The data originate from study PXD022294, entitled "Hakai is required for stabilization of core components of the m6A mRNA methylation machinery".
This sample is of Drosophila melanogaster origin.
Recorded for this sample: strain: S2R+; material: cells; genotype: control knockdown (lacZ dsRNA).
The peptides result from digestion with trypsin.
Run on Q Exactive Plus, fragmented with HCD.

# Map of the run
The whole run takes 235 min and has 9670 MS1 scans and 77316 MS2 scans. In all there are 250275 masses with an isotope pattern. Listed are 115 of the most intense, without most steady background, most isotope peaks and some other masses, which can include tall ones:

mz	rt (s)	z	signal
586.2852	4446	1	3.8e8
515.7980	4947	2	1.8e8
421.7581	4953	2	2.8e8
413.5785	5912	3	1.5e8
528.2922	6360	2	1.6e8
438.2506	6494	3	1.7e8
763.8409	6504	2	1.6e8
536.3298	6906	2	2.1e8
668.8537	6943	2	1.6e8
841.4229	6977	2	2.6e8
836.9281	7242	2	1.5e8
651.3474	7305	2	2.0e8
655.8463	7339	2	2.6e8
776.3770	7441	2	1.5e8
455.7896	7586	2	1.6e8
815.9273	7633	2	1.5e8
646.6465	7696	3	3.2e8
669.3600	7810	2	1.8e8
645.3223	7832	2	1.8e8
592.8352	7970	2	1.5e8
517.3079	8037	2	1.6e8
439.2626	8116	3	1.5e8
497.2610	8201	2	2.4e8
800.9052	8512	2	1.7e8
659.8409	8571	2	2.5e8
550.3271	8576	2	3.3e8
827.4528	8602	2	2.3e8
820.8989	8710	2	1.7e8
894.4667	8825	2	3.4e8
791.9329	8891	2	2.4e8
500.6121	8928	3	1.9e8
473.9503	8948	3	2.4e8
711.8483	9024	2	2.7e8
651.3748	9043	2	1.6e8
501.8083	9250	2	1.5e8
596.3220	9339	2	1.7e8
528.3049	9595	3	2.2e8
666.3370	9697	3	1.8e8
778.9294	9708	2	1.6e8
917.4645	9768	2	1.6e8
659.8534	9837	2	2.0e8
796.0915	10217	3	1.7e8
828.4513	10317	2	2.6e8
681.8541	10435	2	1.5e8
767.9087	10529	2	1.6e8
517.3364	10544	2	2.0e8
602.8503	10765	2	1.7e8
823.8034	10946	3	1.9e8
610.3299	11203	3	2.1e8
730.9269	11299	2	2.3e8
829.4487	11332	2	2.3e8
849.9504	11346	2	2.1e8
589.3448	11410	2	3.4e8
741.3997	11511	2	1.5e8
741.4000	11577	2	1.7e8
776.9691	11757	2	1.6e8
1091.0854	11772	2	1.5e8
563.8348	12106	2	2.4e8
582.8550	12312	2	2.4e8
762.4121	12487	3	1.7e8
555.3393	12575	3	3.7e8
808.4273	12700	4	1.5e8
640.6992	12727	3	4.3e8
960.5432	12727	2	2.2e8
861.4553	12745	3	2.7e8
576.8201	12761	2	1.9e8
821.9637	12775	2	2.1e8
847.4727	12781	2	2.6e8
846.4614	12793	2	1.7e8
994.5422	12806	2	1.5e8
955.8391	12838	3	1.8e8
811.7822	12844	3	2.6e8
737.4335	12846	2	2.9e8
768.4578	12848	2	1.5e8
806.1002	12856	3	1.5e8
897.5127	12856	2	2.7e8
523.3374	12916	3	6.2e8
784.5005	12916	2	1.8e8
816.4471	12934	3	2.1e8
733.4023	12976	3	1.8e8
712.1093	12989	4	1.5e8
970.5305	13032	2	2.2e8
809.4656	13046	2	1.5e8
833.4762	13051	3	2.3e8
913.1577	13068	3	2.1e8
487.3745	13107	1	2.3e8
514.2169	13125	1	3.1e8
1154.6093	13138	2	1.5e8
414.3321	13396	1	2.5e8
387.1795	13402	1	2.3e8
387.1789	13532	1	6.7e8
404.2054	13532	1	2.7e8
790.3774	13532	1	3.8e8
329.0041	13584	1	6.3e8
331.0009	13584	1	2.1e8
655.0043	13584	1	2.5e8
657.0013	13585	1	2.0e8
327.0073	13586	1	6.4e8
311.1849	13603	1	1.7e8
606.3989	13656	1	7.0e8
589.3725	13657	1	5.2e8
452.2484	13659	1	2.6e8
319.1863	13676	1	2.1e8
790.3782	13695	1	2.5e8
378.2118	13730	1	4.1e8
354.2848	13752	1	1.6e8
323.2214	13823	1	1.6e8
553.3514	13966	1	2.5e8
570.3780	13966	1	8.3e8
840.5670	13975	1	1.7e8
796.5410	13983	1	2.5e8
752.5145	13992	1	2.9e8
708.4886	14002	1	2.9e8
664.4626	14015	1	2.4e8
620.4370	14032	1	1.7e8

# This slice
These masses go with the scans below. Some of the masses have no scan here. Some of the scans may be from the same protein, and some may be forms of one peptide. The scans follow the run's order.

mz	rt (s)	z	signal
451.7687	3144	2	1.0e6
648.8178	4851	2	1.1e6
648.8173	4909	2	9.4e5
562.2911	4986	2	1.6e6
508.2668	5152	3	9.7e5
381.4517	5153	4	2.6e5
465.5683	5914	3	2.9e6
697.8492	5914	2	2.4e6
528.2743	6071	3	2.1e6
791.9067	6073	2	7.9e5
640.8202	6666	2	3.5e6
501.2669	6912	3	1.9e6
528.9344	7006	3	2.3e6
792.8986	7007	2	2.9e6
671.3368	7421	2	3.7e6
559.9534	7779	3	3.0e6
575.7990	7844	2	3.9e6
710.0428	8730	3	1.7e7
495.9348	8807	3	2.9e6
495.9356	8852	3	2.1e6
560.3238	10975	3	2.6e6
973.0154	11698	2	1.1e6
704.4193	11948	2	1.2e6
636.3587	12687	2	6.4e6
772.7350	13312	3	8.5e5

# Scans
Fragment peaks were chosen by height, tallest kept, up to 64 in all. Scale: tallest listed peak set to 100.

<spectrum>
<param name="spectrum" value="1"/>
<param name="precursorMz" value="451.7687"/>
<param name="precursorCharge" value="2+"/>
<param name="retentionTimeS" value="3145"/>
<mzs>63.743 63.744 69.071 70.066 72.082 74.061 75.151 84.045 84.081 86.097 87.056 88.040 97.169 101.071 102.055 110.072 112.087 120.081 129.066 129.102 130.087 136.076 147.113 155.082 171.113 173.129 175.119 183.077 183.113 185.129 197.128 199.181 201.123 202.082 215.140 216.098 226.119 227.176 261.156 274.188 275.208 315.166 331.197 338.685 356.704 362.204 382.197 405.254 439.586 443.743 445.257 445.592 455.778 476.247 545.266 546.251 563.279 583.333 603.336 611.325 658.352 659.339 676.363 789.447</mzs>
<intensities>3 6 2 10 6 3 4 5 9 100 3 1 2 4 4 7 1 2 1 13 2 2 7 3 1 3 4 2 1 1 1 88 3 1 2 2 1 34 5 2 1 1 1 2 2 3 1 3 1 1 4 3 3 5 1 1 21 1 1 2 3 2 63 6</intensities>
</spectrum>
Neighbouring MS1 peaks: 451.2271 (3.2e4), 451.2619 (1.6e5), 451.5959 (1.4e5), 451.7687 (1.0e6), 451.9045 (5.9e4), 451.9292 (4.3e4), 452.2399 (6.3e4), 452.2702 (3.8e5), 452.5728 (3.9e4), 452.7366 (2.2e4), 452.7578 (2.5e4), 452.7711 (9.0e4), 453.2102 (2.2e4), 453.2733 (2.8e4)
Plausible peptides:
  LIISNTNK (almost certain)
Source protein: Condensin complex subunit 1 (Cap-D2, Q9VAJ1)
Fragment matches:
147.113,y_1
261.156,y_2
362.204,y_3
476.247,y_4
563.279,y_5
676.363,y_6
338.685,y_6++
789.447,y_7
227.176,b_2
129.102,y_1-H2O
130.087,y_1-NH3
545.266,y_5-H2O
546.251,y_5-NH3
658.352,y_6-H2O
659.339,y_6-NH3
199.181,a_2
173.129,internal IS-CO
183.113,internal IS-H2O
201.123,internal IS
202.082,internal SN
216.098,internal NT
315.166,internal ISN
74.061,immonium T
84.081,immonium K-NH3
86.097,immonium L/I
87.056,immonium N

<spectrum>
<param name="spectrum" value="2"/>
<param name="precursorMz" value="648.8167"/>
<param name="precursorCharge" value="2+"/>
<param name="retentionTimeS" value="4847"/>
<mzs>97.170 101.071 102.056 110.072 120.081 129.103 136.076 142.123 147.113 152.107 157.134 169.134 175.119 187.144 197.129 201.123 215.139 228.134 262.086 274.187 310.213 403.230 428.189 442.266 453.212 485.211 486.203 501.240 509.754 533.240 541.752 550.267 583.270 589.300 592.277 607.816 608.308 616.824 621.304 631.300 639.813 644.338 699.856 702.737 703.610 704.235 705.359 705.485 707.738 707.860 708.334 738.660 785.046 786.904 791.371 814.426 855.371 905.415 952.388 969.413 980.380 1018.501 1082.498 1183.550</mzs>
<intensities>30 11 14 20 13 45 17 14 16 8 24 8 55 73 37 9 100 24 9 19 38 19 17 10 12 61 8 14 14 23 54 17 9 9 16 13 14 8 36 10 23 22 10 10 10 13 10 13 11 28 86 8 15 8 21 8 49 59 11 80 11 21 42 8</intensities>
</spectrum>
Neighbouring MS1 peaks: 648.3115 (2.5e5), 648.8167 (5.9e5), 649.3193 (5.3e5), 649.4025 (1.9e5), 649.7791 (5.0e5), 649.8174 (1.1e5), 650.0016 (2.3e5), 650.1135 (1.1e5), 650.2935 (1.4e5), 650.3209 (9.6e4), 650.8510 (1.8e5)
Plausible peptides:
  LTLNM(ox)SAM(ox)EVR (almost certain)
Source protein: Condensin complex subunit 1 (Cap-D2, Q9VAJ1)
Fragment matches:
175.119,y_1
274.187,y_2
403.230,y_3
550.267,y_4
621.304,y_5
708.334,y_6
855.371,y_7
428.189,y_7++
969.413,y_8
485.211,y_8++
1082.498,y_9
541.752,y_9++
1183.550,y_10
592.277,y_10++
215.139,b_2
442.266,b_4
589.300,b_5
533.240,y_4-NH3
644.338,y_6-CH4SO
791.371,y_7-CH4SO
905.415,y_8-CH4SO
952.388,y_8-NH3
453.212,y_8-CH4SO++
1018.501,y_9-CH4SO
509.754,y_9-CH4SO++
583.270,y_10-H2O++
197.129,b_2-H2O
310.213,b_3-H2O
187.144,a_2
616.824,parent-CH4SO++
639.813,parent-H2O++
228.134,internal LN
262.086,internal NM(ox)
102.056,immonium E

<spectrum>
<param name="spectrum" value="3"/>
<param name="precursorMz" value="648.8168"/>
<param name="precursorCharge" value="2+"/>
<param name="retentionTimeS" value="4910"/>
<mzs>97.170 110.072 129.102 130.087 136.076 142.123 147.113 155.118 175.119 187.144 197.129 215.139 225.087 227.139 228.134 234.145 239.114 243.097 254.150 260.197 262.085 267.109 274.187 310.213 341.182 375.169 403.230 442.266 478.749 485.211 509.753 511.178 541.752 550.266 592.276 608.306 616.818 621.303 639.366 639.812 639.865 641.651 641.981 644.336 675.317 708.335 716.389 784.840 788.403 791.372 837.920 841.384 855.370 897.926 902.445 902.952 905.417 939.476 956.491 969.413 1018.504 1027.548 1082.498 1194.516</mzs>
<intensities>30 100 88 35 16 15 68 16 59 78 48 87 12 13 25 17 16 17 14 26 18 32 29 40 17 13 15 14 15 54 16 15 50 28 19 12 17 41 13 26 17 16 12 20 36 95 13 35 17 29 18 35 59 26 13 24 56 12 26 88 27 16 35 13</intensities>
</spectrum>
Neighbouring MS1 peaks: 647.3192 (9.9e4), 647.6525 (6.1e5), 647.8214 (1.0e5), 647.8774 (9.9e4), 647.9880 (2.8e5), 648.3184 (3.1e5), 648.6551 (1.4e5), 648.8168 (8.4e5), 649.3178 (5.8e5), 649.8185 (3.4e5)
Same precursor as scan 2. The peaks in common include that scan's y_5, y_6, y_7, y_8, y_8++, y_9, y_9++ and y_10++.
Plausible peptides:
  LTLNM(ox)SAM(ox)EVR (almost certain)
Source protein: Condensin complex subunit 1 (Cap-D2, Q9VAJ1)
Fragment matches:
175.119,y_1
274.187,y_2
403.230,y_3
550.266,y_4
621.303,y_5
708.335,y_6
855.370,y_7
969.413,y_8
485.211,y_8++
1082.498,y_9
541.752,y_9++
592.276,y_10++
215.139,b_2
442.266,b_4
644.336,y_6-CH4SO
791.372,y_7-CH4SO
905.417,y_8-CH4SO
1018.504,y_9-CH4SO
509.753,y_9-CH4SO++
197.129,b_2-H2O
310.213,b_3-H2O
187.144,a_2
616.818,parent-CH4SO++
639.812,parent-H2O++
228.134,internal LN
262.085,internal NM(ox)
375.169,internal LNM(ox)

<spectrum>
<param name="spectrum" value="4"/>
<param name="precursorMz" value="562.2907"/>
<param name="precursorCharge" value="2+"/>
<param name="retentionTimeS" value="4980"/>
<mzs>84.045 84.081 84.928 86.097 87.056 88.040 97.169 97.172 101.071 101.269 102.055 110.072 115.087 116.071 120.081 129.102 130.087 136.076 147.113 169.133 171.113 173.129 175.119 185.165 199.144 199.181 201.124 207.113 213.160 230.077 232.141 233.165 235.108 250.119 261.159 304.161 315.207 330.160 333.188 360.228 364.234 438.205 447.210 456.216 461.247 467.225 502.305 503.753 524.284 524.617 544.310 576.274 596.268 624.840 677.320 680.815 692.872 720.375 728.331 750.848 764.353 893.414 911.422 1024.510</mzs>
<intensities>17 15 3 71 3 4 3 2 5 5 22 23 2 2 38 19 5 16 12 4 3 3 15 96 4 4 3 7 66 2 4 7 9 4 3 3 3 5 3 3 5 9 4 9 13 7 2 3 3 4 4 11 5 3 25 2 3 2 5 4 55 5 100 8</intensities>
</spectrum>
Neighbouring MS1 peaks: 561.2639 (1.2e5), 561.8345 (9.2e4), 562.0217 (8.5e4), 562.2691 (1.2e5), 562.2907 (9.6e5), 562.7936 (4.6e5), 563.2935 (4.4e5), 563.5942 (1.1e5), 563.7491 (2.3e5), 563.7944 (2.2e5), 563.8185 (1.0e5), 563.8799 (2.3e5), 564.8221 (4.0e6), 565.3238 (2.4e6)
Plausible peptides:
  VLFSTDQTGR (almost certain)
Source protein: Condensin complex subunit 1 (Cap-D2, Q9VAJ1)
Fragment matches:
175.119,y_1
232.141,y_2
333.188,y_3
461.247,y_4
576.274,y_5
677.320,y_6
764.353,y_7
911.422,y_8
456.216,y_8++
1024.510,y_9
213.160,b_2
360.228,b_3
330.160,y_6-H2O++
893.414,y_8-H2O
447.210,y_8-H2O++
503.753,y_9-H2O++
185.165,a_2
207.113,internal FS-CO
233.165,internal LF-CO
235.108,internal FS
261.159,internal LF
84.045,immonium Q-NH3
86.097,immonium L/I
88.040,immonium D
101.071,immonium Q
120.081,immonium F

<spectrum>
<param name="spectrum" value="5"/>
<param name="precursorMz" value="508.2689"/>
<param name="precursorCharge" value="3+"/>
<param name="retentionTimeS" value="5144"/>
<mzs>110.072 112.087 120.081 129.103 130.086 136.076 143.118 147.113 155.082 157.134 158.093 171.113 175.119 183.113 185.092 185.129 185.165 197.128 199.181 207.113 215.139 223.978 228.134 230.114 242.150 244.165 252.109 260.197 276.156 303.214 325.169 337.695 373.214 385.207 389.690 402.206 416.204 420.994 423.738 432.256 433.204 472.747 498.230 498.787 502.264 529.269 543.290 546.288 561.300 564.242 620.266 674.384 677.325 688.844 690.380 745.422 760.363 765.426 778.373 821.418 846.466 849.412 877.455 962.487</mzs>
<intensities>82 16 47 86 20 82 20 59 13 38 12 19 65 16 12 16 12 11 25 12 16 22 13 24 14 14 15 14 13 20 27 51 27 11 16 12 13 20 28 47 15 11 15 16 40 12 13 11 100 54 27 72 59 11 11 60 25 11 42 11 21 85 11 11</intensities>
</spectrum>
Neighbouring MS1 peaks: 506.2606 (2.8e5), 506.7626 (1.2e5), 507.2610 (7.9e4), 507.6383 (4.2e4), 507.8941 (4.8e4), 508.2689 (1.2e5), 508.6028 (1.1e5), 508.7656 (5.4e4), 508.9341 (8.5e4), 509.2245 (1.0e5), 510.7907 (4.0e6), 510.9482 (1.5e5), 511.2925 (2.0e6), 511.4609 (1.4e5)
Plausible peptides:
  YRDELTALEERK (almost certain)
Source protein: Condensin complex subunit 1 (Cap-D2, Q9VAJ1)
Fragment matches:
147.113,y_1
303.214,y_2
432.256,y_3
561.300,y_4
674.384,y_5
337.695,y_5++
745.422,y_6
373.214,y_6++
846.466,y_7
423.738,y_7++
564.242,b_4
677.325,b_5
778.373,b_6
389.690,b_6++
849.412,b_7
962.487,b_8
688.844,b_11++
129.103,y_1-H2O
130.086,y_1-NH3
543.290,y_4-H2O
760.363,b_6-H2O
416.204,b_7-H2O++
472.747,b_8-H2O++
821.418,a_7
502.264,parent-H2O+++
157.134,internal AL-CO
185.129,internal AL
197.128,internal LT-H2O
215.139,internal LT
112.087,immonium R-NH3
136.076,immonium Y

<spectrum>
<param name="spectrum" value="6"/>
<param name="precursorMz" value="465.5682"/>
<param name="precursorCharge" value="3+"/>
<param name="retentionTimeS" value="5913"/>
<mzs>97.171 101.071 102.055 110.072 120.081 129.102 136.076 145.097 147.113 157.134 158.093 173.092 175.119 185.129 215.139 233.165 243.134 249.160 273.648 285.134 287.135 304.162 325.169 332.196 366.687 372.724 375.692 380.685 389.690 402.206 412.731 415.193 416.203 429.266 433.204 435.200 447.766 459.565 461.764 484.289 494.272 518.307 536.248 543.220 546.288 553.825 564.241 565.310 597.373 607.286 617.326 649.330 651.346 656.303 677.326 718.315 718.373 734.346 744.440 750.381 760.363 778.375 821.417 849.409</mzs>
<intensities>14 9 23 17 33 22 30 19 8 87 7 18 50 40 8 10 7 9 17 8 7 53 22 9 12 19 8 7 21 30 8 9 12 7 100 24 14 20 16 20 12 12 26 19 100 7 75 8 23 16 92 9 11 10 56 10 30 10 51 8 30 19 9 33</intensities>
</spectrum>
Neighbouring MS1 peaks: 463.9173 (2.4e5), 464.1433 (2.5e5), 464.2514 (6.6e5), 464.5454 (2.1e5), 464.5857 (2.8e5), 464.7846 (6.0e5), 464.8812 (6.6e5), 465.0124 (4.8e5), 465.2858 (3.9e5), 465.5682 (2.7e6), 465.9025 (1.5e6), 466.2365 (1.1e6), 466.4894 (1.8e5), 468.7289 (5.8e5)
Against scan 5, the neutral mass is about 128.10 Da lighter. Recurring here: scan 5's b_4, b_5, b_6, b_6++ and b_7. Moved by the same mass, divided by the ion's charge: scan 5's y_3 to 304.162 (y_2 here), y_4 to 433.204 (y_3 here), y_5 to 546.288 (y_4 here), y_5++ to 273.648 (y_4++ here), y_6 to 617.326 (y_5 here).
Plausible peptides:
  YRDELTALEER (almost certain)
Source protein: Condensin complex subunit 1 (Cap-D2, Q9VAJ1)
Fragment matches:
175.119,y_1
304.162,y_2
433.204,y_3
546.288,y_4
273.648,y_4++
617.326,y_5
718.373,y_6
435.200,b_3
564.241,b_4
677.326,b_5
778.375,b_6
389.690,b_6++
849.409,b_7
158.093,y_1-NH3
287.135,y_2-NH3
415.193,y_3-H2O
760.363,b_6-H2O
380.685,b_6-H2O++
416.203,b_7-H2O++
536.248,a_4
649.330,a_5
750.381,a_6
821.417,a_7
459.565,parent-H2O+++
145.097,internal TA-CO
157.134,internal AL-CO
173.092,internal TA
185.129,internal AL
215.139,internal LT
243.134,internal EL
102.055,immonium E
136.076,immonium Y

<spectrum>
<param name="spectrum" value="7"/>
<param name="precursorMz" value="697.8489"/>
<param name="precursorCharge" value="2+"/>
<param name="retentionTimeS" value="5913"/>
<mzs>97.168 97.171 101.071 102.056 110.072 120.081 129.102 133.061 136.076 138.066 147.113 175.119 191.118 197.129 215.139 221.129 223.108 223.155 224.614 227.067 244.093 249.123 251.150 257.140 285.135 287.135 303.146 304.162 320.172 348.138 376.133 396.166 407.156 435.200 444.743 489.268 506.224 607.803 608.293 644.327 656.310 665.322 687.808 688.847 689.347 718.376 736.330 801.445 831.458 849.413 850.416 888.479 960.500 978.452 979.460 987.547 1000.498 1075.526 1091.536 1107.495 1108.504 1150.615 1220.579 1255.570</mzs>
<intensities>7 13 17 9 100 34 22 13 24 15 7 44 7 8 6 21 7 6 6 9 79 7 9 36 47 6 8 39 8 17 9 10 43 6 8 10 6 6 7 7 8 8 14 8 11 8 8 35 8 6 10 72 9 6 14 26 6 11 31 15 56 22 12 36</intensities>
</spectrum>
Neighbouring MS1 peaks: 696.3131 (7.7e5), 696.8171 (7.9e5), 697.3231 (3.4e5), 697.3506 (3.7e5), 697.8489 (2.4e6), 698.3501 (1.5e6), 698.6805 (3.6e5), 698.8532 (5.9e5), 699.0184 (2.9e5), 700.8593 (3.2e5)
The same neutral mass as scan 6, in a different charge state and at about the same time. Shared peaks include scan 6's b_3, b_7, y_1, y_2 and y_6.
Plausible peptides:
  YRDELTALEER (almost certain)
Source protein: Condensin complex subunit 1 (Cap-D2, Q9VAJ1)
Fragment matches:
175.119,y_1
304.162,y_2
718.376,y_6
831.458,y_7
960.500,y_8
1075.526,y_9
320.172,b_2
435.200,b_3
849.413,b_7
1091.536,b_9
1220.579,b_10
287.135,y_2-NH3
607.803,y_10-NH3++
303.146,b_2-NH3
688.847,parent-H2O++
102.056,immonium E
136.076,immonium Y
689.347,parent-H2O++ isotope

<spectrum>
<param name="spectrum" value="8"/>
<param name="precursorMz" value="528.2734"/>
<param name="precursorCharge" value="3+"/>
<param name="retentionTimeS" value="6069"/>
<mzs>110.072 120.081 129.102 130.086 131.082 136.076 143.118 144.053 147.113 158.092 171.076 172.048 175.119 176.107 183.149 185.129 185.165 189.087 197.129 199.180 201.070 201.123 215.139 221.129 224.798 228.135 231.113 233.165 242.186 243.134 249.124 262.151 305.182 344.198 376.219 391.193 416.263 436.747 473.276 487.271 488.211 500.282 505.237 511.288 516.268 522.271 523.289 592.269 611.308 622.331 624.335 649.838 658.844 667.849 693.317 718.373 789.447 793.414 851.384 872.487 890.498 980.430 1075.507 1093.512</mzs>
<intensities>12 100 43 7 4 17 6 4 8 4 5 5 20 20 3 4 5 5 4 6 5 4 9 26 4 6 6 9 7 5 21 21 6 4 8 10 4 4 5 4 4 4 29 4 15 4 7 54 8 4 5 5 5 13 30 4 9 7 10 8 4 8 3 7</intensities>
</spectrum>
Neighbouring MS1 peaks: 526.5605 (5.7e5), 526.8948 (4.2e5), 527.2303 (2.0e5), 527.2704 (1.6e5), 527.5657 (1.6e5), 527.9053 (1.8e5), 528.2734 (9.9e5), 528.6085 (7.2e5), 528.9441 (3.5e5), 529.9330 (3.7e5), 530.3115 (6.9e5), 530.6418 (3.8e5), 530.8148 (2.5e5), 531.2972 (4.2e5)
Plausible peptides:
  FTLKLEGTTSNESR (almost certain)
Source protein: Condensin complex subunit 1 (Cap-D2, Q9VAJ1)
Fragment matches:
175.119,y_1
262.151,y_2
391.193,y_3
505.237,y_4
592.269,y_5
693.317,y_6
851.384,y_8
980.430,y_9
1093.512,y_10
611.308,y_11++
667.849,y_12++
718.373,y_13++
249.124,b_2
789.447,b_7
890.498,b_8
158.092,y_1-NH3
488.211,y_4-NH3
1075.507,y_10-H2O
658.844,y_12-H2O++
231.113,b_2-H2O
344.198,b_3-H2O
473.276,b_4-NH3
872.487,b_8-H2O
436.747,b_8-H2O++
487.271,b_9-H2O++
221.129,a_2
522.271,parent-H2O+++
171.076,internal TS-H2O
189.087,internal TS
197.129,internal TL-H2O
215.139,internal TL
242.186,internal LK
243.134,internal LE
120.081,immonium F

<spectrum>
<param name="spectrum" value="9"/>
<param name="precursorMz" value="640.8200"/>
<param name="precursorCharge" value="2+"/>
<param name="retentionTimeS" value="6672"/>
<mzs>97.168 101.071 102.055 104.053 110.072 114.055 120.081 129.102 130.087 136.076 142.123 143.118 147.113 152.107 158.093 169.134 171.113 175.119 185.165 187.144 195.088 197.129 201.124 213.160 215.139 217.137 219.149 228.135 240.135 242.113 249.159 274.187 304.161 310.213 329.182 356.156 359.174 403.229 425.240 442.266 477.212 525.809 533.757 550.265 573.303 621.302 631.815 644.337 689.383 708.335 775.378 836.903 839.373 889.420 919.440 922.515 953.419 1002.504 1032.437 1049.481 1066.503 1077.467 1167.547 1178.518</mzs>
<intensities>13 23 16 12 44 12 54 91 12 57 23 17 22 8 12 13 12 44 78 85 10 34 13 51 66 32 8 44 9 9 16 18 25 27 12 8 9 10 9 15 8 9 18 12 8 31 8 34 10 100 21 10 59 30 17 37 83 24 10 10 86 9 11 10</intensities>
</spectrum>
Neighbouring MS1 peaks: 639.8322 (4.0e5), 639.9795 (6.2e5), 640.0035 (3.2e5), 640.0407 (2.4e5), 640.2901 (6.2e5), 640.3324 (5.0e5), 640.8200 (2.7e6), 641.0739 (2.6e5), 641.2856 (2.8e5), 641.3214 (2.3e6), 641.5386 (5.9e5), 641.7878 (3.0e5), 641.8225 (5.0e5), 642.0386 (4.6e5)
Relative to scan 2, this peptide measures about 15.99 Da lighter. The peaks in common include scan 2's b_2, b_4, y_1, y_2, y_3, y_4, y_5 and y_6. Moved by the same mass, divided by the ion's charge: scan 2's b_5 to 573.303, y_7 to 839.373, y_8 to 953.419, y_8++ to 477.212, y_9 to 1066.503.
Plausible peptides:
  LTLNMSAM(ox)EVR (almost certain)
Source protein: Condensin complex subunit 1 (Cap-D2, Q9VAJ1)
Fragment matches:
175.119,y_1
274.187,y_2
403.229,y_3
550.265,y_4
621.302,y_5
708.335,y_6
839.373,y_7
953.419,y_8
477.212,y_8++
1066.503,y_9
533.757,y_9++
1167.547,y_10
215.139,b_2
442.266,b_4
573.303,b_5
158.093,y_1-NH3
644.337,y_6-CH4SO
775.378,y_7-CH4SO
889.420,y_8-CH4SO
1002.504,y_9-CH4SO
1049.481,y_9-NH3
197.129,b_2-H2O
310.213,b_3-H2O
425.240,b_4-NH3
187.144,a_2
631.815,parent-H2O++
228.135,internal LN
329.182,internal TLN
359.174,internal LNM
102.055,immonium E
104.053,immonium M

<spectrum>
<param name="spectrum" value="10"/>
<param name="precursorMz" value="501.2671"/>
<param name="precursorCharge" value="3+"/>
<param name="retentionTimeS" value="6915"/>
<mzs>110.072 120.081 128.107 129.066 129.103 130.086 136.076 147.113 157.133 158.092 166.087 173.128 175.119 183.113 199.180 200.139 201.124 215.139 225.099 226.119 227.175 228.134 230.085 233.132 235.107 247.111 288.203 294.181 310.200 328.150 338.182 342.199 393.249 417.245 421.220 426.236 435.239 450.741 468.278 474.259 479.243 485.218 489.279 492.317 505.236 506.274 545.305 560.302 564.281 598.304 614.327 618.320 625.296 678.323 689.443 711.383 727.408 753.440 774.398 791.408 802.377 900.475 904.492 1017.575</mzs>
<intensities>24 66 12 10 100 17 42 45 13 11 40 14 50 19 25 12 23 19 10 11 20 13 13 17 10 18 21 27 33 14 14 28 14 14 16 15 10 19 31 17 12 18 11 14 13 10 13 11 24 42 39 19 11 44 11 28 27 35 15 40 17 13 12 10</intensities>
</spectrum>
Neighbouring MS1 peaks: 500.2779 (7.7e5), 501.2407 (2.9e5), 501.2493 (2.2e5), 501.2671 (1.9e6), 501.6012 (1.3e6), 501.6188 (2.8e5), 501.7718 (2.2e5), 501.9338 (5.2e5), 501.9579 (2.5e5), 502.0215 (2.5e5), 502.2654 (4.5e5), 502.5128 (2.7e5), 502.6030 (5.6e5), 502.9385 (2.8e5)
Plausible peptides:
  M(ox)LSHLILNEM(ox)IR (almost certain)
Source protein: Condensin complex subunit 1 (Cap-D2, Q9VAJ1)
Fragment matches:
175.119,y_1
288.203,y_2
435.239,y_3
564.281,y_4
678.323,y_5
791.408,y_6
904.492,y_7
1017.575,y_8
485.218,b_4
598.304,b_5
711.383,b_6
158.092,y_1-NH3
614.327,y_5-CH4SO
727.408,y_6-CH4SO
421.220,b_4-CH4SO
233.132,a_2
338.182,internal LSH
110.072,immonium H

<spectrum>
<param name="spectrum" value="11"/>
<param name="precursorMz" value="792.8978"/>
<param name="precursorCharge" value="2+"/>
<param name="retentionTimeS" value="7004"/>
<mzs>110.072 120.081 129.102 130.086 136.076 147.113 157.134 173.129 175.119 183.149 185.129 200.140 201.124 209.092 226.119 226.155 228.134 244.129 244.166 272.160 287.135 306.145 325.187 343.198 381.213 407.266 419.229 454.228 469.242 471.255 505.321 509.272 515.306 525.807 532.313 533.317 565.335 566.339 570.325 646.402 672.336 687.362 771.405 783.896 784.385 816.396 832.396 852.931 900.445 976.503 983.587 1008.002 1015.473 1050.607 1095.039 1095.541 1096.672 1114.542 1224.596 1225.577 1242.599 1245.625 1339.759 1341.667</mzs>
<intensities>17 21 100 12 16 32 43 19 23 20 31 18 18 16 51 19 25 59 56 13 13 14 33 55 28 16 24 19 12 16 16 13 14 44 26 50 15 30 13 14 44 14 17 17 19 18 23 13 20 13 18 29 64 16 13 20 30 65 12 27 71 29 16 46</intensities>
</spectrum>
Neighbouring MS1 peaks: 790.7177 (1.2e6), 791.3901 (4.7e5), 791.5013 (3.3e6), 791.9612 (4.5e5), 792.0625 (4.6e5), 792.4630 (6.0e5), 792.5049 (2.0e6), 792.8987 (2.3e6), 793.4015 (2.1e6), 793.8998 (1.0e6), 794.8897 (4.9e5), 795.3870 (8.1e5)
Plausible peptides:
  DKVQVDEVYQSFK (almost certain)
Source protein: Condensin complex subunit 1 (Cap-D2, Q9VAJ1)
Fragment matches:
147.113,y_1
381.213,y_3
509.272,y_4
672.336,y_5
771.405,y_6
900.445,y_7
1015.473,y_8
1114.542,y_9
1242.599,y_10
1341.667,y_11
244.129,b_2
343.198,b_3
471.255,b_4
570.325,b_5
129.102,y_1-H2O
130.086,y_1-NH3
1224.596,y_10-H2O
1225.577,y_10-NH3
226.119,b_2-H2O
325.187,b_3-H2O
454.228,b_4-NH3
783.896,parent-H2O++
784.385,parent-NH3++
200.140,internal VQ-CO
228.134,internal VQ
120.081,immonium F
136.076,immonium Y

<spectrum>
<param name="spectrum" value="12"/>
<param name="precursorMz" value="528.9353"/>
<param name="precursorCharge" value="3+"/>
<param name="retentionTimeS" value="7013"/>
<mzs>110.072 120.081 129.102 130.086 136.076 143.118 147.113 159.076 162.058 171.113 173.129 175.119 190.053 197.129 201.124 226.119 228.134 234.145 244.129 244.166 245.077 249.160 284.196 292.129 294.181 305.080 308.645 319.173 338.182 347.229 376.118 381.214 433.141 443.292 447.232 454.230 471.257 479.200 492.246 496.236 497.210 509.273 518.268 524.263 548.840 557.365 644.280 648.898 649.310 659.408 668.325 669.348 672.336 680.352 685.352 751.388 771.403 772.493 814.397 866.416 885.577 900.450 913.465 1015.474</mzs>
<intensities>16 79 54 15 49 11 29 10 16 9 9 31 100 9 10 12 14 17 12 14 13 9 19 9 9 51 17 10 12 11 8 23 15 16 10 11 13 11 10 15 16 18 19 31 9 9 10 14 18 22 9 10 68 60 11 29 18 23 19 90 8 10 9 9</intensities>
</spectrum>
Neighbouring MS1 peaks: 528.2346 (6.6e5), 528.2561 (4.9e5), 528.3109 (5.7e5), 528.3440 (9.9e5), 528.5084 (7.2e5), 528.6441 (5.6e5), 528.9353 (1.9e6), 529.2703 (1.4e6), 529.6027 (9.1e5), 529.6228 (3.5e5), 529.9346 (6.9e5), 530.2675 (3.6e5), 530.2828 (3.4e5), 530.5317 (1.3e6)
Same neutral mass as scan 11, in a different charge state and at about the same time. Shared peaks include that scan's b_4, y_1, y_3, y_4, y_5, y_6, y_7 and y_8.
Plausible peptides:
  DKVQVDEVYQSFK (almost certain)
Source protein: Condensin complex subunit 1 (Cap-D2, Q9VAJ1)
Fragment matches:
147.113,y_1
294.181,y_2
381.214,y_3
509.273,y_4
672.336,y_5
771.403,y_6
900.450,y_7
1015.474,y_8
244.129,b_2
471.257,b_4
685.352,b_6
814.397,b_7
913.465,b_8
129.102,y_1-H2O
130.086,y_1-NH3
492.246,y_4-NH3
226.119,b_2-H2O
454.230,b_4-NH3
668.325,b_6-NH3
120.081,immonium F
136.076,immonium Y

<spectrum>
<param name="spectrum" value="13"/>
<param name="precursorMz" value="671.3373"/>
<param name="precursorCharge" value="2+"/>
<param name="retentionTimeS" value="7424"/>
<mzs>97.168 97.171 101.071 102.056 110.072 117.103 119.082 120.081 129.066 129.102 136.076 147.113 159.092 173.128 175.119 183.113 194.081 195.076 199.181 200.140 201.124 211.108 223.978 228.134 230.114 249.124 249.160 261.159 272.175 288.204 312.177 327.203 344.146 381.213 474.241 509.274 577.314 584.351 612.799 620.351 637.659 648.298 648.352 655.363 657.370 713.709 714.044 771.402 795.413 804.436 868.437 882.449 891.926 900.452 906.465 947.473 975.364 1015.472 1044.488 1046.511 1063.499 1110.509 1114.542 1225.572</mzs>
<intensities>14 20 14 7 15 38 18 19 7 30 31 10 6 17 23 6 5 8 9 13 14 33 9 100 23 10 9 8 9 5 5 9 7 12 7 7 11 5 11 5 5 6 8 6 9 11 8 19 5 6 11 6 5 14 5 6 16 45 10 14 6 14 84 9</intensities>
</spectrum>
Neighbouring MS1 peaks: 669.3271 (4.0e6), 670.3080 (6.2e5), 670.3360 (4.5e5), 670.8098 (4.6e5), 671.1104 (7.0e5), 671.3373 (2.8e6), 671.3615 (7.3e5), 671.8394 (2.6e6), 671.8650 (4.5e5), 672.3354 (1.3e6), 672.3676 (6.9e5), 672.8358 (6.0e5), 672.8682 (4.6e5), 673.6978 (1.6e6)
Compared with scan 11, this peptide measures about 243.12 Da lighter. Shared peaks include scan 11's y_1, y_3, y_4, y_6, y_7, y_8 and y_9. Shifted by that mass: scan 11's b_4 to 228.134 (b_2 here), b_5 to 327.203 (b_3 here).
Plausible peptides:
  VQVDEVYQSFK (almost certain)
Source protein: Condensin complex subunit 1 (Cap-D2, Q9VAJ1)
Fragment matches:
147.113,y_1
381.213,y_3
509.274,y_4
771.402,y_6
900.452,y_7
1015.472,y_8
1114.542,y_9
228.134,b_2
327.203,b_3
129.102,y_1-H2O
1225.572,y_10-NH3
612.799,y_10-H2O++
211.108,b_2-NH3
200.140,a_2
344.146,internal VDE
101.071,immonium Q
102.056,immonium E
120.081,immonium F
136.076,immonium Y

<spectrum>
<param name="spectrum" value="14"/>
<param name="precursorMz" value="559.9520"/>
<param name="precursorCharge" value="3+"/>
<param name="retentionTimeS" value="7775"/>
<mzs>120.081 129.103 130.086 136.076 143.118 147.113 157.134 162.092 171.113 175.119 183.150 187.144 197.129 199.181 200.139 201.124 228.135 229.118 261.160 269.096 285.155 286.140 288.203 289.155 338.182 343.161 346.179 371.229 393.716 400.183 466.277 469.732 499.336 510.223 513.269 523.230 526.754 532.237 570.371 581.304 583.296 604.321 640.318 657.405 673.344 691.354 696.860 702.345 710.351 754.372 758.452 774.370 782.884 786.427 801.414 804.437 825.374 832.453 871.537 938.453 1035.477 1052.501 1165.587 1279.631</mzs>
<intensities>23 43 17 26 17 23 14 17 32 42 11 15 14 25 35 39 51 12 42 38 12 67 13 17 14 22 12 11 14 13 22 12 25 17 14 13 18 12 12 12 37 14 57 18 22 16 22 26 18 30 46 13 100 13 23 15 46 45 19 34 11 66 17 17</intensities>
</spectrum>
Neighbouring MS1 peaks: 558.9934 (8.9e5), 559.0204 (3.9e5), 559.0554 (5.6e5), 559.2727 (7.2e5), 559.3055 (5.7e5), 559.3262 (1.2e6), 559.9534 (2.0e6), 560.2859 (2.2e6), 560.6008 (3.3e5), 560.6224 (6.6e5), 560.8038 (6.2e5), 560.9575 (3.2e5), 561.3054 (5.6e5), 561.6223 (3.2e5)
Plausible peptides:
  LGDINLNLDEDKYR (almost certain)
Source protein: Condensin complex subunit 1 (Cap-D2, Q9VAJ1)
Fragment matches:
175.119,y_1
338.182,y_2
466.277,y_3
581.304,y_4
710.351,y_5
825.374,y_6
938.453,y_7
469.732,y_7++
1052.501,y_8
526.754,y_8++
1165.587,y_9
583.296,y_9++
1279.631,y_10
640.318,y_10++
696.860,y_11++
754.372,y_12++
782.884,y_13++
171.113,b_2
286.140,b_3
513.269,b_5
1035.477,y_8-NH3
774.370,y_13-NH3++
143.118,a_2
200.139,internal IN-CO
201.124,internal DI-CO
228.135,internal IN
229.118,internal DI
343.161,internal DIN
400.183,internal GDIN
136.076,immonium Y

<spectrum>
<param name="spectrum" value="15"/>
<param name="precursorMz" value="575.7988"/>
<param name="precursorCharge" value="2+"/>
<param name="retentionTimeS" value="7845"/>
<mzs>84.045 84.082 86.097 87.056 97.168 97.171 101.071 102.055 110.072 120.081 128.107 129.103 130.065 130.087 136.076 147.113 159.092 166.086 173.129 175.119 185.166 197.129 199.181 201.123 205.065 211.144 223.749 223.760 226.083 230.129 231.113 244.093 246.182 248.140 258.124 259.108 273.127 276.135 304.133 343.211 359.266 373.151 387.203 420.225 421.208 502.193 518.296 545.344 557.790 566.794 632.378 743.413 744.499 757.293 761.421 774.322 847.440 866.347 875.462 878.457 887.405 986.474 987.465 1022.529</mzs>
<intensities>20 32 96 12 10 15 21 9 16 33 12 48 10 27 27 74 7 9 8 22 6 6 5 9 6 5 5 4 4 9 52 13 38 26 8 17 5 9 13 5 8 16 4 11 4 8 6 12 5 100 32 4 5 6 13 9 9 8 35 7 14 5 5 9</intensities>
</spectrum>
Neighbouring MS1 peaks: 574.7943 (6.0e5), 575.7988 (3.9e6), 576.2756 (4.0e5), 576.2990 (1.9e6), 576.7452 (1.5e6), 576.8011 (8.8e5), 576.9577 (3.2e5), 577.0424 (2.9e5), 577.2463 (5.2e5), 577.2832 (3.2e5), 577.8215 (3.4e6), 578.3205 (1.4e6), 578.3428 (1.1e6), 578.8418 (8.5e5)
Plausible peptides:
  QFNESWLVK (almost certain)
Source protein: Condensin complex subunit 1 (Cap-D2, Q9VAJ1)
Fragment matches:
147.113,y_1
246.182,y_2
359.266,y_3
545.344,y_4
632.378,y_5
761.421,y_6
875.462,y_7
1022.529,y_8
276.135,b_2
129.103,y_1-H2O
130.087,y_1-NH3
743.413,y_6-H2O
258.124,b_2-H2O
259.108,b_2-NH3
373.151,b_3-NH3
502.193,b_4-NH3
774.322,b_6-H2O
887.405,b_7-H2O
986.474,b_8-H2O
987.465,b_8-NH3
101.071,a_1
248.140,a_2
566.794,parent-H2O++
226.083,internal NE-H2O
244.093,internal NE
387.203,internal SWL
84.045,immonium E-H2O
84.082,immonium K-NH3
86.097,immonium L/I
87.056,immonium N
102.055,immonium E
120.081,immonium F
159.092,immonium W

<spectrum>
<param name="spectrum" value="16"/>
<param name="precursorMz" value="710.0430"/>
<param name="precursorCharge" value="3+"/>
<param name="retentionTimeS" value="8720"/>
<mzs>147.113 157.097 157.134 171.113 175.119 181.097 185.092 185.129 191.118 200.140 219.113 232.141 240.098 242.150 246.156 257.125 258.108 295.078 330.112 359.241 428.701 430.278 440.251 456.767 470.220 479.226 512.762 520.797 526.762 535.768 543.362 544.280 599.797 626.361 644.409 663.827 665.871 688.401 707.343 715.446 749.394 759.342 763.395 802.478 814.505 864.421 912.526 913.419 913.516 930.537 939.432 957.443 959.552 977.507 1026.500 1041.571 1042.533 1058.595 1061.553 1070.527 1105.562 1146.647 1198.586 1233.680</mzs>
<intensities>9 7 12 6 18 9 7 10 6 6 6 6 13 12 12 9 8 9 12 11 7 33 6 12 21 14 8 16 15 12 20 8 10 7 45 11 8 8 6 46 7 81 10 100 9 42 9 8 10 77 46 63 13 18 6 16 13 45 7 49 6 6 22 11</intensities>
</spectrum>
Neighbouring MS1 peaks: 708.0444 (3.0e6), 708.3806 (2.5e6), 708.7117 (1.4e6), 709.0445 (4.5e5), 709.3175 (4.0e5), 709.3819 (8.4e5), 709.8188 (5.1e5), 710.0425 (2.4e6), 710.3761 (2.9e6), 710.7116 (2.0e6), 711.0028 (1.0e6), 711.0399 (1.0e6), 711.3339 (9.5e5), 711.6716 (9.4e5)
Plausible peptides: unassigned

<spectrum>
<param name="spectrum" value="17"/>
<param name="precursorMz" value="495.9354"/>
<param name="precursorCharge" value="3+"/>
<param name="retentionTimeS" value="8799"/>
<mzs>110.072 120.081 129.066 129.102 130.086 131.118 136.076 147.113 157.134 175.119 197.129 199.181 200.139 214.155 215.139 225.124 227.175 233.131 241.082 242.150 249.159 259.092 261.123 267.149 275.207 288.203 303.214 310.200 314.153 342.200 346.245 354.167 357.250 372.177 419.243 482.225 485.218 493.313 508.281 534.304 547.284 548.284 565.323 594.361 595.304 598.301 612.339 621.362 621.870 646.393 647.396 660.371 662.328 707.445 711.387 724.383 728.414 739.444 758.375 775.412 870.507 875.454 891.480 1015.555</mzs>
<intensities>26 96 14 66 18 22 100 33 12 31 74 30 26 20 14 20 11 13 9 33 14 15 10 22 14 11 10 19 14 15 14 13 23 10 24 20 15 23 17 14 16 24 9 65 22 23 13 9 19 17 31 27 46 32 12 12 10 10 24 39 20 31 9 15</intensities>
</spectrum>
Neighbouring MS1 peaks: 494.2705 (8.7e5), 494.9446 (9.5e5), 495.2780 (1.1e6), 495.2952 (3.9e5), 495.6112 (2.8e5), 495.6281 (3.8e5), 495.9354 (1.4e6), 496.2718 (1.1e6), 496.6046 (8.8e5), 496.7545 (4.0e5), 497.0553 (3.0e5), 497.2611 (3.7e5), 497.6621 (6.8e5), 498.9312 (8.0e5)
Relative to scan 10, this peptide measures about 16.00 Da lighter. The peaks in common include that scan's b_4, b_5, b_6, y_1 and y_2. Moved by the same mass: that scan's y_3 to 419.243, y_4 to 548.284, y_5 to 662.328, y_6 to 775.412.
Plausible peptides:
  M(ox)LSHLILNEMIR (almost certain)
Source protein: Condensin complex subunit 1 (Cap-D2, Q9VAJ1)
Fragment matches:
175.119,y_1
288.203,y_2
419.243,y_3
548.284,y_4
662.328,y_5
775.412,y_6
261.123,b_2
485.218,b_4
598.301,b_5
711.387,b_6
197.129,b_2-CH4SO
534.304,b_5-CH4SO
233.131,a_2
110.072,immonium H
Likely also present: QIEELYLTFAKK (3+, m/z 494.94): y_1 147.113, b_2 242.150, y_2 275.207, y_3 346.245, y_4 493.313, y_5 594.361, y_6 707.445, y_7 870.507

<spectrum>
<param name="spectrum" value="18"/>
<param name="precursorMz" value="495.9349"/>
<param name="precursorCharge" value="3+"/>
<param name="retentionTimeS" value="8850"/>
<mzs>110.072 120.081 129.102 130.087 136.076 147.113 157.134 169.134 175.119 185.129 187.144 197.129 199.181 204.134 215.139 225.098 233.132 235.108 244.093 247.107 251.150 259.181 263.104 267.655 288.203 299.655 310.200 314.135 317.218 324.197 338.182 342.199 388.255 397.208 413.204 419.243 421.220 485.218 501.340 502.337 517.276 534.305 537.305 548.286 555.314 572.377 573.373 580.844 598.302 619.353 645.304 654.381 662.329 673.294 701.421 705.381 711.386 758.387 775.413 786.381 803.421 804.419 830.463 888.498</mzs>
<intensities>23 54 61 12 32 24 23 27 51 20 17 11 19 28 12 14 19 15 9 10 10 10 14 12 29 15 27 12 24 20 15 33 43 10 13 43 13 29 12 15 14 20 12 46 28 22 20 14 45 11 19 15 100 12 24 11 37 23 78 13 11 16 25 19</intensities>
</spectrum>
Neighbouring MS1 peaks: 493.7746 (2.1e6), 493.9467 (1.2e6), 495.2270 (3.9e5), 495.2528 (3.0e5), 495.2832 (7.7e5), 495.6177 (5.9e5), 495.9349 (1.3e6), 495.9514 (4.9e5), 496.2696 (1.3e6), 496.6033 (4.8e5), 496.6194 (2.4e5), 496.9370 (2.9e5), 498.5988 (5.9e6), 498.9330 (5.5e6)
Same precursor as scan 17. The peaks in common include scan 17's b_5, b_6, y_1, y_2, y_3, y_4, y_5 and y_6.
Plausible peptides:
  M(ox)LSHLILNEMIR (almost certain)
Source protein: Condensin complex subunit 1 (Cap-D2, Q9VAJ1)
Fragment matches:
175.119,y_1
288.203,y_2
419.243,y_3
548.286,y_4
662.329,y_5
775.413,y_6
888.498,y_7
485.218,b_4
598.302,b_5
299.655,b_5++
711.386,b_6
645.304,y_5-NH3
758.387,y_6-NH3
197.129,b_2-CH4SO
421.220,b_4-CH4SO
534.305,b_5-CH4SO
233.132,a_2
338.182,internal LSH
110.072,immonium H

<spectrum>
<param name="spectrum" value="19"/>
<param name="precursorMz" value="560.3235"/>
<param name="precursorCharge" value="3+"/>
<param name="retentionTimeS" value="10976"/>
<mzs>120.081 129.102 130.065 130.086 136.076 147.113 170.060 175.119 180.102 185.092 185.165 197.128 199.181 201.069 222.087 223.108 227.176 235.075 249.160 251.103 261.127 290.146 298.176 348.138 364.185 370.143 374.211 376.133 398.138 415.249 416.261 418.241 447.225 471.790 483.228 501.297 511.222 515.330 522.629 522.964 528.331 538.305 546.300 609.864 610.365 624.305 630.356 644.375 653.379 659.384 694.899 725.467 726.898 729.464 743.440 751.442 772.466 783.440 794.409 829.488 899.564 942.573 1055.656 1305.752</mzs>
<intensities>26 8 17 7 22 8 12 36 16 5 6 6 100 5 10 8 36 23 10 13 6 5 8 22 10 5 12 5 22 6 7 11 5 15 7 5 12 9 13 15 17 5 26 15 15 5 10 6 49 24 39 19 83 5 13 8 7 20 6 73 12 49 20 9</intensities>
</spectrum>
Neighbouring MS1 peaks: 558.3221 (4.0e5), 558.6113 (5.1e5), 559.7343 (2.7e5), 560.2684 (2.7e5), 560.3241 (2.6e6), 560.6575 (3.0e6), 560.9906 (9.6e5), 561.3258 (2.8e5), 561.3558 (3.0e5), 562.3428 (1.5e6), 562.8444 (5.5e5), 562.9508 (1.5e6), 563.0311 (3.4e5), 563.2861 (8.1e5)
Plausible peptides:
  IIM(ox)SYILGLIQKDR (almost certain)
Source protein: Condensin complex subunit 1 (Cap-D2, Q9VAJ1)
Fragment matches:
175.119,y_1
290.146,y_2
418.241,y_3
546.300,y_4
659.384,y_5
772.466,y_6
829.488,y_7
415.249,y_7++
942.573,y_8
471.790,y_8++
1055.656,y_9
528.331,y_9++
609.864,y_10++
1305.752,y_11
653.379,y_11++
726.898,y_12++
783.440,y_13++
522.629,y_13+++
227.176,b_2
374.211,b_3
624.305,b_5
644.375,y_11-H2O++
694.899,y_12-CH4SO++
751.442,y_13-CH4SO++
199.181,a_2
223.108,internal SY-CO
235.075,internal M(ox)S
251.103,internal SY
261.127,internal IM(ox)
364.185,internal SYI
398.138,internal M(ox)SY
511.222,internal IM(ox)SY
136.076,immonium Y
522.964,y_13+++ isotope
610.365,y_10++ isotope

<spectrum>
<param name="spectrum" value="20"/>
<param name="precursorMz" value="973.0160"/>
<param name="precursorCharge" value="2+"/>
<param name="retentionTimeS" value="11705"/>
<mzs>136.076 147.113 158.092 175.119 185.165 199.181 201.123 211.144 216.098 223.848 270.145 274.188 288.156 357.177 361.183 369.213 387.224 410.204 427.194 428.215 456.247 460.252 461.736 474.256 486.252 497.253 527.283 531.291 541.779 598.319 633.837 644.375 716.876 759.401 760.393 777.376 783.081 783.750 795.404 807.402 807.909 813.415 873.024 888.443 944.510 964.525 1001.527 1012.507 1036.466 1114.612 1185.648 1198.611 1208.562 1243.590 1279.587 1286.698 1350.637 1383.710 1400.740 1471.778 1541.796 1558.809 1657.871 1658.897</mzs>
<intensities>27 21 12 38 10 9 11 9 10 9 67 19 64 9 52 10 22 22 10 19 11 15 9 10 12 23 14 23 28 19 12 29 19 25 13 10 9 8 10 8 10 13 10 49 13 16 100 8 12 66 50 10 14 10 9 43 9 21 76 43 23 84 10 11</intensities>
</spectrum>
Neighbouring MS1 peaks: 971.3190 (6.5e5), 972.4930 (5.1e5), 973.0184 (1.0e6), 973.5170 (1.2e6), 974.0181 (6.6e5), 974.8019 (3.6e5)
Plausible peptides:
  SSIVSANTAIIEDIAVGER (almost certain)
Source protein: Condensin complex subunit 1 (Cap-D2, Q9VAJ1)
Fragment matches:
175.119,y_1
361.183,y_3
460.252,y_4
531.291,y_5
644.375,y_6
759.401,y_7
888.443,y_8
1001.527,y_9
1114.612,y_10
1185.648,y_11
1286.698,y_12
1400.740,y_13
1471.778,y_14
1558.809,y_15
1657.871,y_16
288.156,b_3
387.224,b_4
474.256,b_5
944.510,b_10
158.092,y_1-NH3
1383.710,y_13-NH3
1541.796,y_15-NH3
270.145,b_3-H2O
369.213,b_4-H2O
456.247,b_5-H2O
527.283,b_6-H2O
813.415,b_9-H2O
201.123,internal SI
216.098,internal NT
357.177,internal AVGE

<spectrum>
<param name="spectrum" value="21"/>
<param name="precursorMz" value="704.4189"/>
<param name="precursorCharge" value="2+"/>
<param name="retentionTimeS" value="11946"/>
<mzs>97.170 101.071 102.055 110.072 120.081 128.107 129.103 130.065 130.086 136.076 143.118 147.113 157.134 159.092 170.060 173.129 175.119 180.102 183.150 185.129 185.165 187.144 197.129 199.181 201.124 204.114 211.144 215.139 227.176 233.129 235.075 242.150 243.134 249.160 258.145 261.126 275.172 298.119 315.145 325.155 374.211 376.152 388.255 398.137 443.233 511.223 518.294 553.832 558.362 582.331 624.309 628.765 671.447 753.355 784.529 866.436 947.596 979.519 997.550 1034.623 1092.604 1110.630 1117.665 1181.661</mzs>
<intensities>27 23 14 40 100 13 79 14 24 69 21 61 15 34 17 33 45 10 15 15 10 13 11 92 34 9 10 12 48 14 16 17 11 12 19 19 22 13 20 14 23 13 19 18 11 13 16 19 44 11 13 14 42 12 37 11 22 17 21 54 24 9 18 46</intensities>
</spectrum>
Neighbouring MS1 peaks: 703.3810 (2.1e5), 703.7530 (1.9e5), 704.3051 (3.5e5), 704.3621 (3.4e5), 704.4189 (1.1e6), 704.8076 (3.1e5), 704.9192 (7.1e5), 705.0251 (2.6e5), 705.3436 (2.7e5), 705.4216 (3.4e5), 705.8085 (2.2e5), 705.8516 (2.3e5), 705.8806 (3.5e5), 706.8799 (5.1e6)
Against scan 19, the neutral mass is about 271.13 Da lighter. Shared peaks include that scan's b_2, b_3 and b_5. Moved by the same mass: that scan's y_3 to 147.113 (y_1 here), y_4 to 275.172 (y_2 here), y_5 to 388.255 (y_3 here), y_7 to 558.362 (y_5 here), y_8 to 671.447 (y_6 here).
Plausible peptides:
  IIM(ox)SYILGLIQK (almost certain)
Source protein: Condensin complex subunit 1 (Cap-D2, Q9VAJ1)
Fragment matches:
147.113,y_1
275.172,y_2
388.255,y_3
558.362,y_5
671.447,y_6
784.529,y_7
947.596,y_8
1034.623,y_9
1181.661,y_10
227.176,b_2
374.211,b_3
624.309,b_5
129.103,y_1-H2O
130.086,y_1-NH3
258.145,y_2-NH3
1117.665,y_10-CH4SO
582.331,y_10-H2O++
443.233,b_4-H2O
199.181,a_2
235.075,internal M(ox)S
242.150,internal IQ
261.126,internal IM(ox)
398.137,internal M(ox)SY
511.223,internal IM(ox)SY
101.071,immonium Q
136.076,immonium Y

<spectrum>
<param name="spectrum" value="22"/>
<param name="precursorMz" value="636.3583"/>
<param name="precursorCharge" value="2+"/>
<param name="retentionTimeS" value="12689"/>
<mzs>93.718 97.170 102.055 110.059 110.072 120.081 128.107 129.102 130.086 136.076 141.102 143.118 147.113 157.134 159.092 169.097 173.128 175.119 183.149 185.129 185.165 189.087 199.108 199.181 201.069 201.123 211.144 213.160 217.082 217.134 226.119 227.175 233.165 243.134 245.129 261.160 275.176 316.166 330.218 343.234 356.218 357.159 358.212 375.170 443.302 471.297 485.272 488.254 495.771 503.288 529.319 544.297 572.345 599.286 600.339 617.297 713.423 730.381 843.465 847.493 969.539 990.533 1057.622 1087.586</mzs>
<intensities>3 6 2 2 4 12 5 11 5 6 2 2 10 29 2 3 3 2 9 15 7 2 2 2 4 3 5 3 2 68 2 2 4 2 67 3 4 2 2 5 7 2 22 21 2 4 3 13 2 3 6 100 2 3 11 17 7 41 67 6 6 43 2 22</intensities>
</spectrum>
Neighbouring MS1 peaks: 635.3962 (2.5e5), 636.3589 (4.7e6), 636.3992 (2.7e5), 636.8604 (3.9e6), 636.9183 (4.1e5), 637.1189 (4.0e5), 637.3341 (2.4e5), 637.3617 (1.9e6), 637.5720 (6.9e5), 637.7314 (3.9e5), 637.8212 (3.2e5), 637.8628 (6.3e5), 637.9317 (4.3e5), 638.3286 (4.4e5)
Plausible peptides:
  LAPFIIEIC(nem)K (almost certain)
Source protein: Condensin complex subunit 1 (Cap-D2, Q9VAJ1)
Fragment matches:
147.113,y_1
375.170,y_2
488.254,y_3
617.297,y_4
730.381,y_5
843.465,y_6
990.533,y_7
495.771,y_7++
1087.586,y_8
544.297,y_8++
185.129,b_2
129.102,y_1-H2O
130.086,y_1-NH3
357.159,y_2-H2O
599.286,y_4-H2O
157.134,a_2
141.102,internal AP-CO
169.097,internal AP
199.181,internal II-CO
217.134,internal PF-CO
227.175,internal II
233.165,internal FI-CO
243.134,internal IE
245.129,internal PF
261.160,internal FI
316.166,internal APF
356.218,internal IIE
358.212,internal PFI
471.297,internal PFII
503.288,internal FIIE
600.339,internal PFIIE
713.423,internal PFIIEI
102.055,immonium E
120.081,immonium F

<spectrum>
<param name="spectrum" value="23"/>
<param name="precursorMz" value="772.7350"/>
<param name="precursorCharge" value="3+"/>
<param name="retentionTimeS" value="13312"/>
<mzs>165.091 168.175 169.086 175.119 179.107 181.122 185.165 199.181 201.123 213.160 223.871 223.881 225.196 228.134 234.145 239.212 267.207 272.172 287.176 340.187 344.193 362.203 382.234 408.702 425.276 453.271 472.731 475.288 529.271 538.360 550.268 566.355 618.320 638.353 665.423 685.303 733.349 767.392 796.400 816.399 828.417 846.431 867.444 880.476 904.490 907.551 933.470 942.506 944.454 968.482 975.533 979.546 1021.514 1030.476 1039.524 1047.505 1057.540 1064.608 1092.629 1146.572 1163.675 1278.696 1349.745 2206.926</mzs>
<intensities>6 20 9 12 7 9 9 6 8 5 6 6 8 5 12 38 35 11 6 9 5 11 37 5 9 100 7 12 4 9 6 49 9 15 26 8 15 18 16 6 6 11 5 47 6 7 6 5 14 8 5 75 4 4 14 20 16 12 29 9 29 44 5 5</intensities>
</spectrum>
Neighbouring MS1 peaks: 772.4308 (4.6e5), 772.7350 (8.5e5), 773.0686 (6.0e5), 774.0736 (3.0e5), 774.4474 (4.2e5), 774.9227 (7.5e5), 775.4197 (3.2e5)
Plausible peptides:
  (+26)-IFTSC(nem)LQLLVNSIDANNTAK (more likely than not)
Source protein: Condensin complex subunit 1 (Cap-D2, Q9VAJ1), if the peptide is right
Fragment matches:
618.320,y_6
733.349,y_7
846.431,y_8
933.470,y_9
1047.505,y_10
1146.572,y_11
287.176,b_2
816.399,b_6
944.454,b_7
1057.540,b_8
201.123,y_2-NH3
529.271,y_5-H2O
828.417,y_8-H2O
1030.476,y_10-NH3
685.303,b_5-H2O
1039.524,b_8-H2O

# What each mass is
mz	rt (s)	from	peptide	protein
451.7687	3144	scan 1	LIISNTNK	Cap-D2
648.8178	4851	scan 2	LTLNM(ox)SAM(ox)EVR	Cap-D2
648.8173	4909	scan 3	LTLNM(ox)SAM(ox)EVR	Cap-D2
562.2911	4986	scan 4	VLFSTDQTGR	Cap-D2
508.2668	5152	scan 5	YRDELTALEERK	Cap-D2
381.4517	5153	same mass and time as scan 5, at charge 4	YRDELTALEERK	Cap-D2
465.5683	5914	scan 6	YRDELTALEER	Cap-D2
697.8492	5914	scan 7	YRDELTALEER	Cap-D2
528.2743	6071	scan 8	FTLKLEGTTSNESR	Cap-D2
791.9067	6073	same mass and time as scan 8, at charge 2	FTLKLEGTTSNESR	Cap-D2
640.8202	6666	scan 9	LTLNMSAM(ox)EVR	Cap-D2
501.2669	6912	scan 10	M(ox)LSHLILNEM(ox)IR	Cap-D2
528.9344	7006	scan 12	DKVQVDEVYQSFK	Cap-D2
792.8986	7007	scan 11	DKVQVDEVYQSFK	Cap-D2
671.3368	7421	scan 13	VQVDEVYQSFK	Cap-D2
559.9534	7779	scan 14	LGDINLNLDEDKYR	Cap-D2
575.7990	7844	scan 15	QFNESWLVK	Cap-D2
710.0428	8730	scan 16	unlabelled	-
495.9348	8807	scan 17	M(ox)LSHLILNEMIR	Cap-D2
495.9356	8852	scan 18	M(ox)LSHLILNEMIR	Cap-D2
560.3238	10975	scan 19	IIM(ox)SYILGLIQKDR	Cap-D2
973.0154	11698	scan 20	SSIVSANTAIIEDIAVGER	Cap-D2
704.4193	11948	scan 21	IIM(ox)SYILGLIQK	Cap-D2
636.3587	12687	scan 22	LAPFIIEIC(nem)K	Cap-D2
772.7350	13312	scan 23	(+26)-IFTSC(nem)LQLLVNSIDANNTAK (uncertain)	Cap-D2, if the peptide is right

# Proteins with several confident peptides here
- Scans 1, 2, 3, 4, 5, 6, 7, 8, 9, 10, 11, 12, 13, 14, 15, 17, 18, 19, 20, 21 and 22: 15 peptides of Condensin complex subunit 1 (Cap-D2, Q9VAJ1). These scans cover residues 665-674, 724-737, 751-769, 858-866, 948-959, 974-984, 1034-1043, 1135-1146, 1194-1221 and 1272-1292 of its 1380 residues. Scan 23 may belong here too.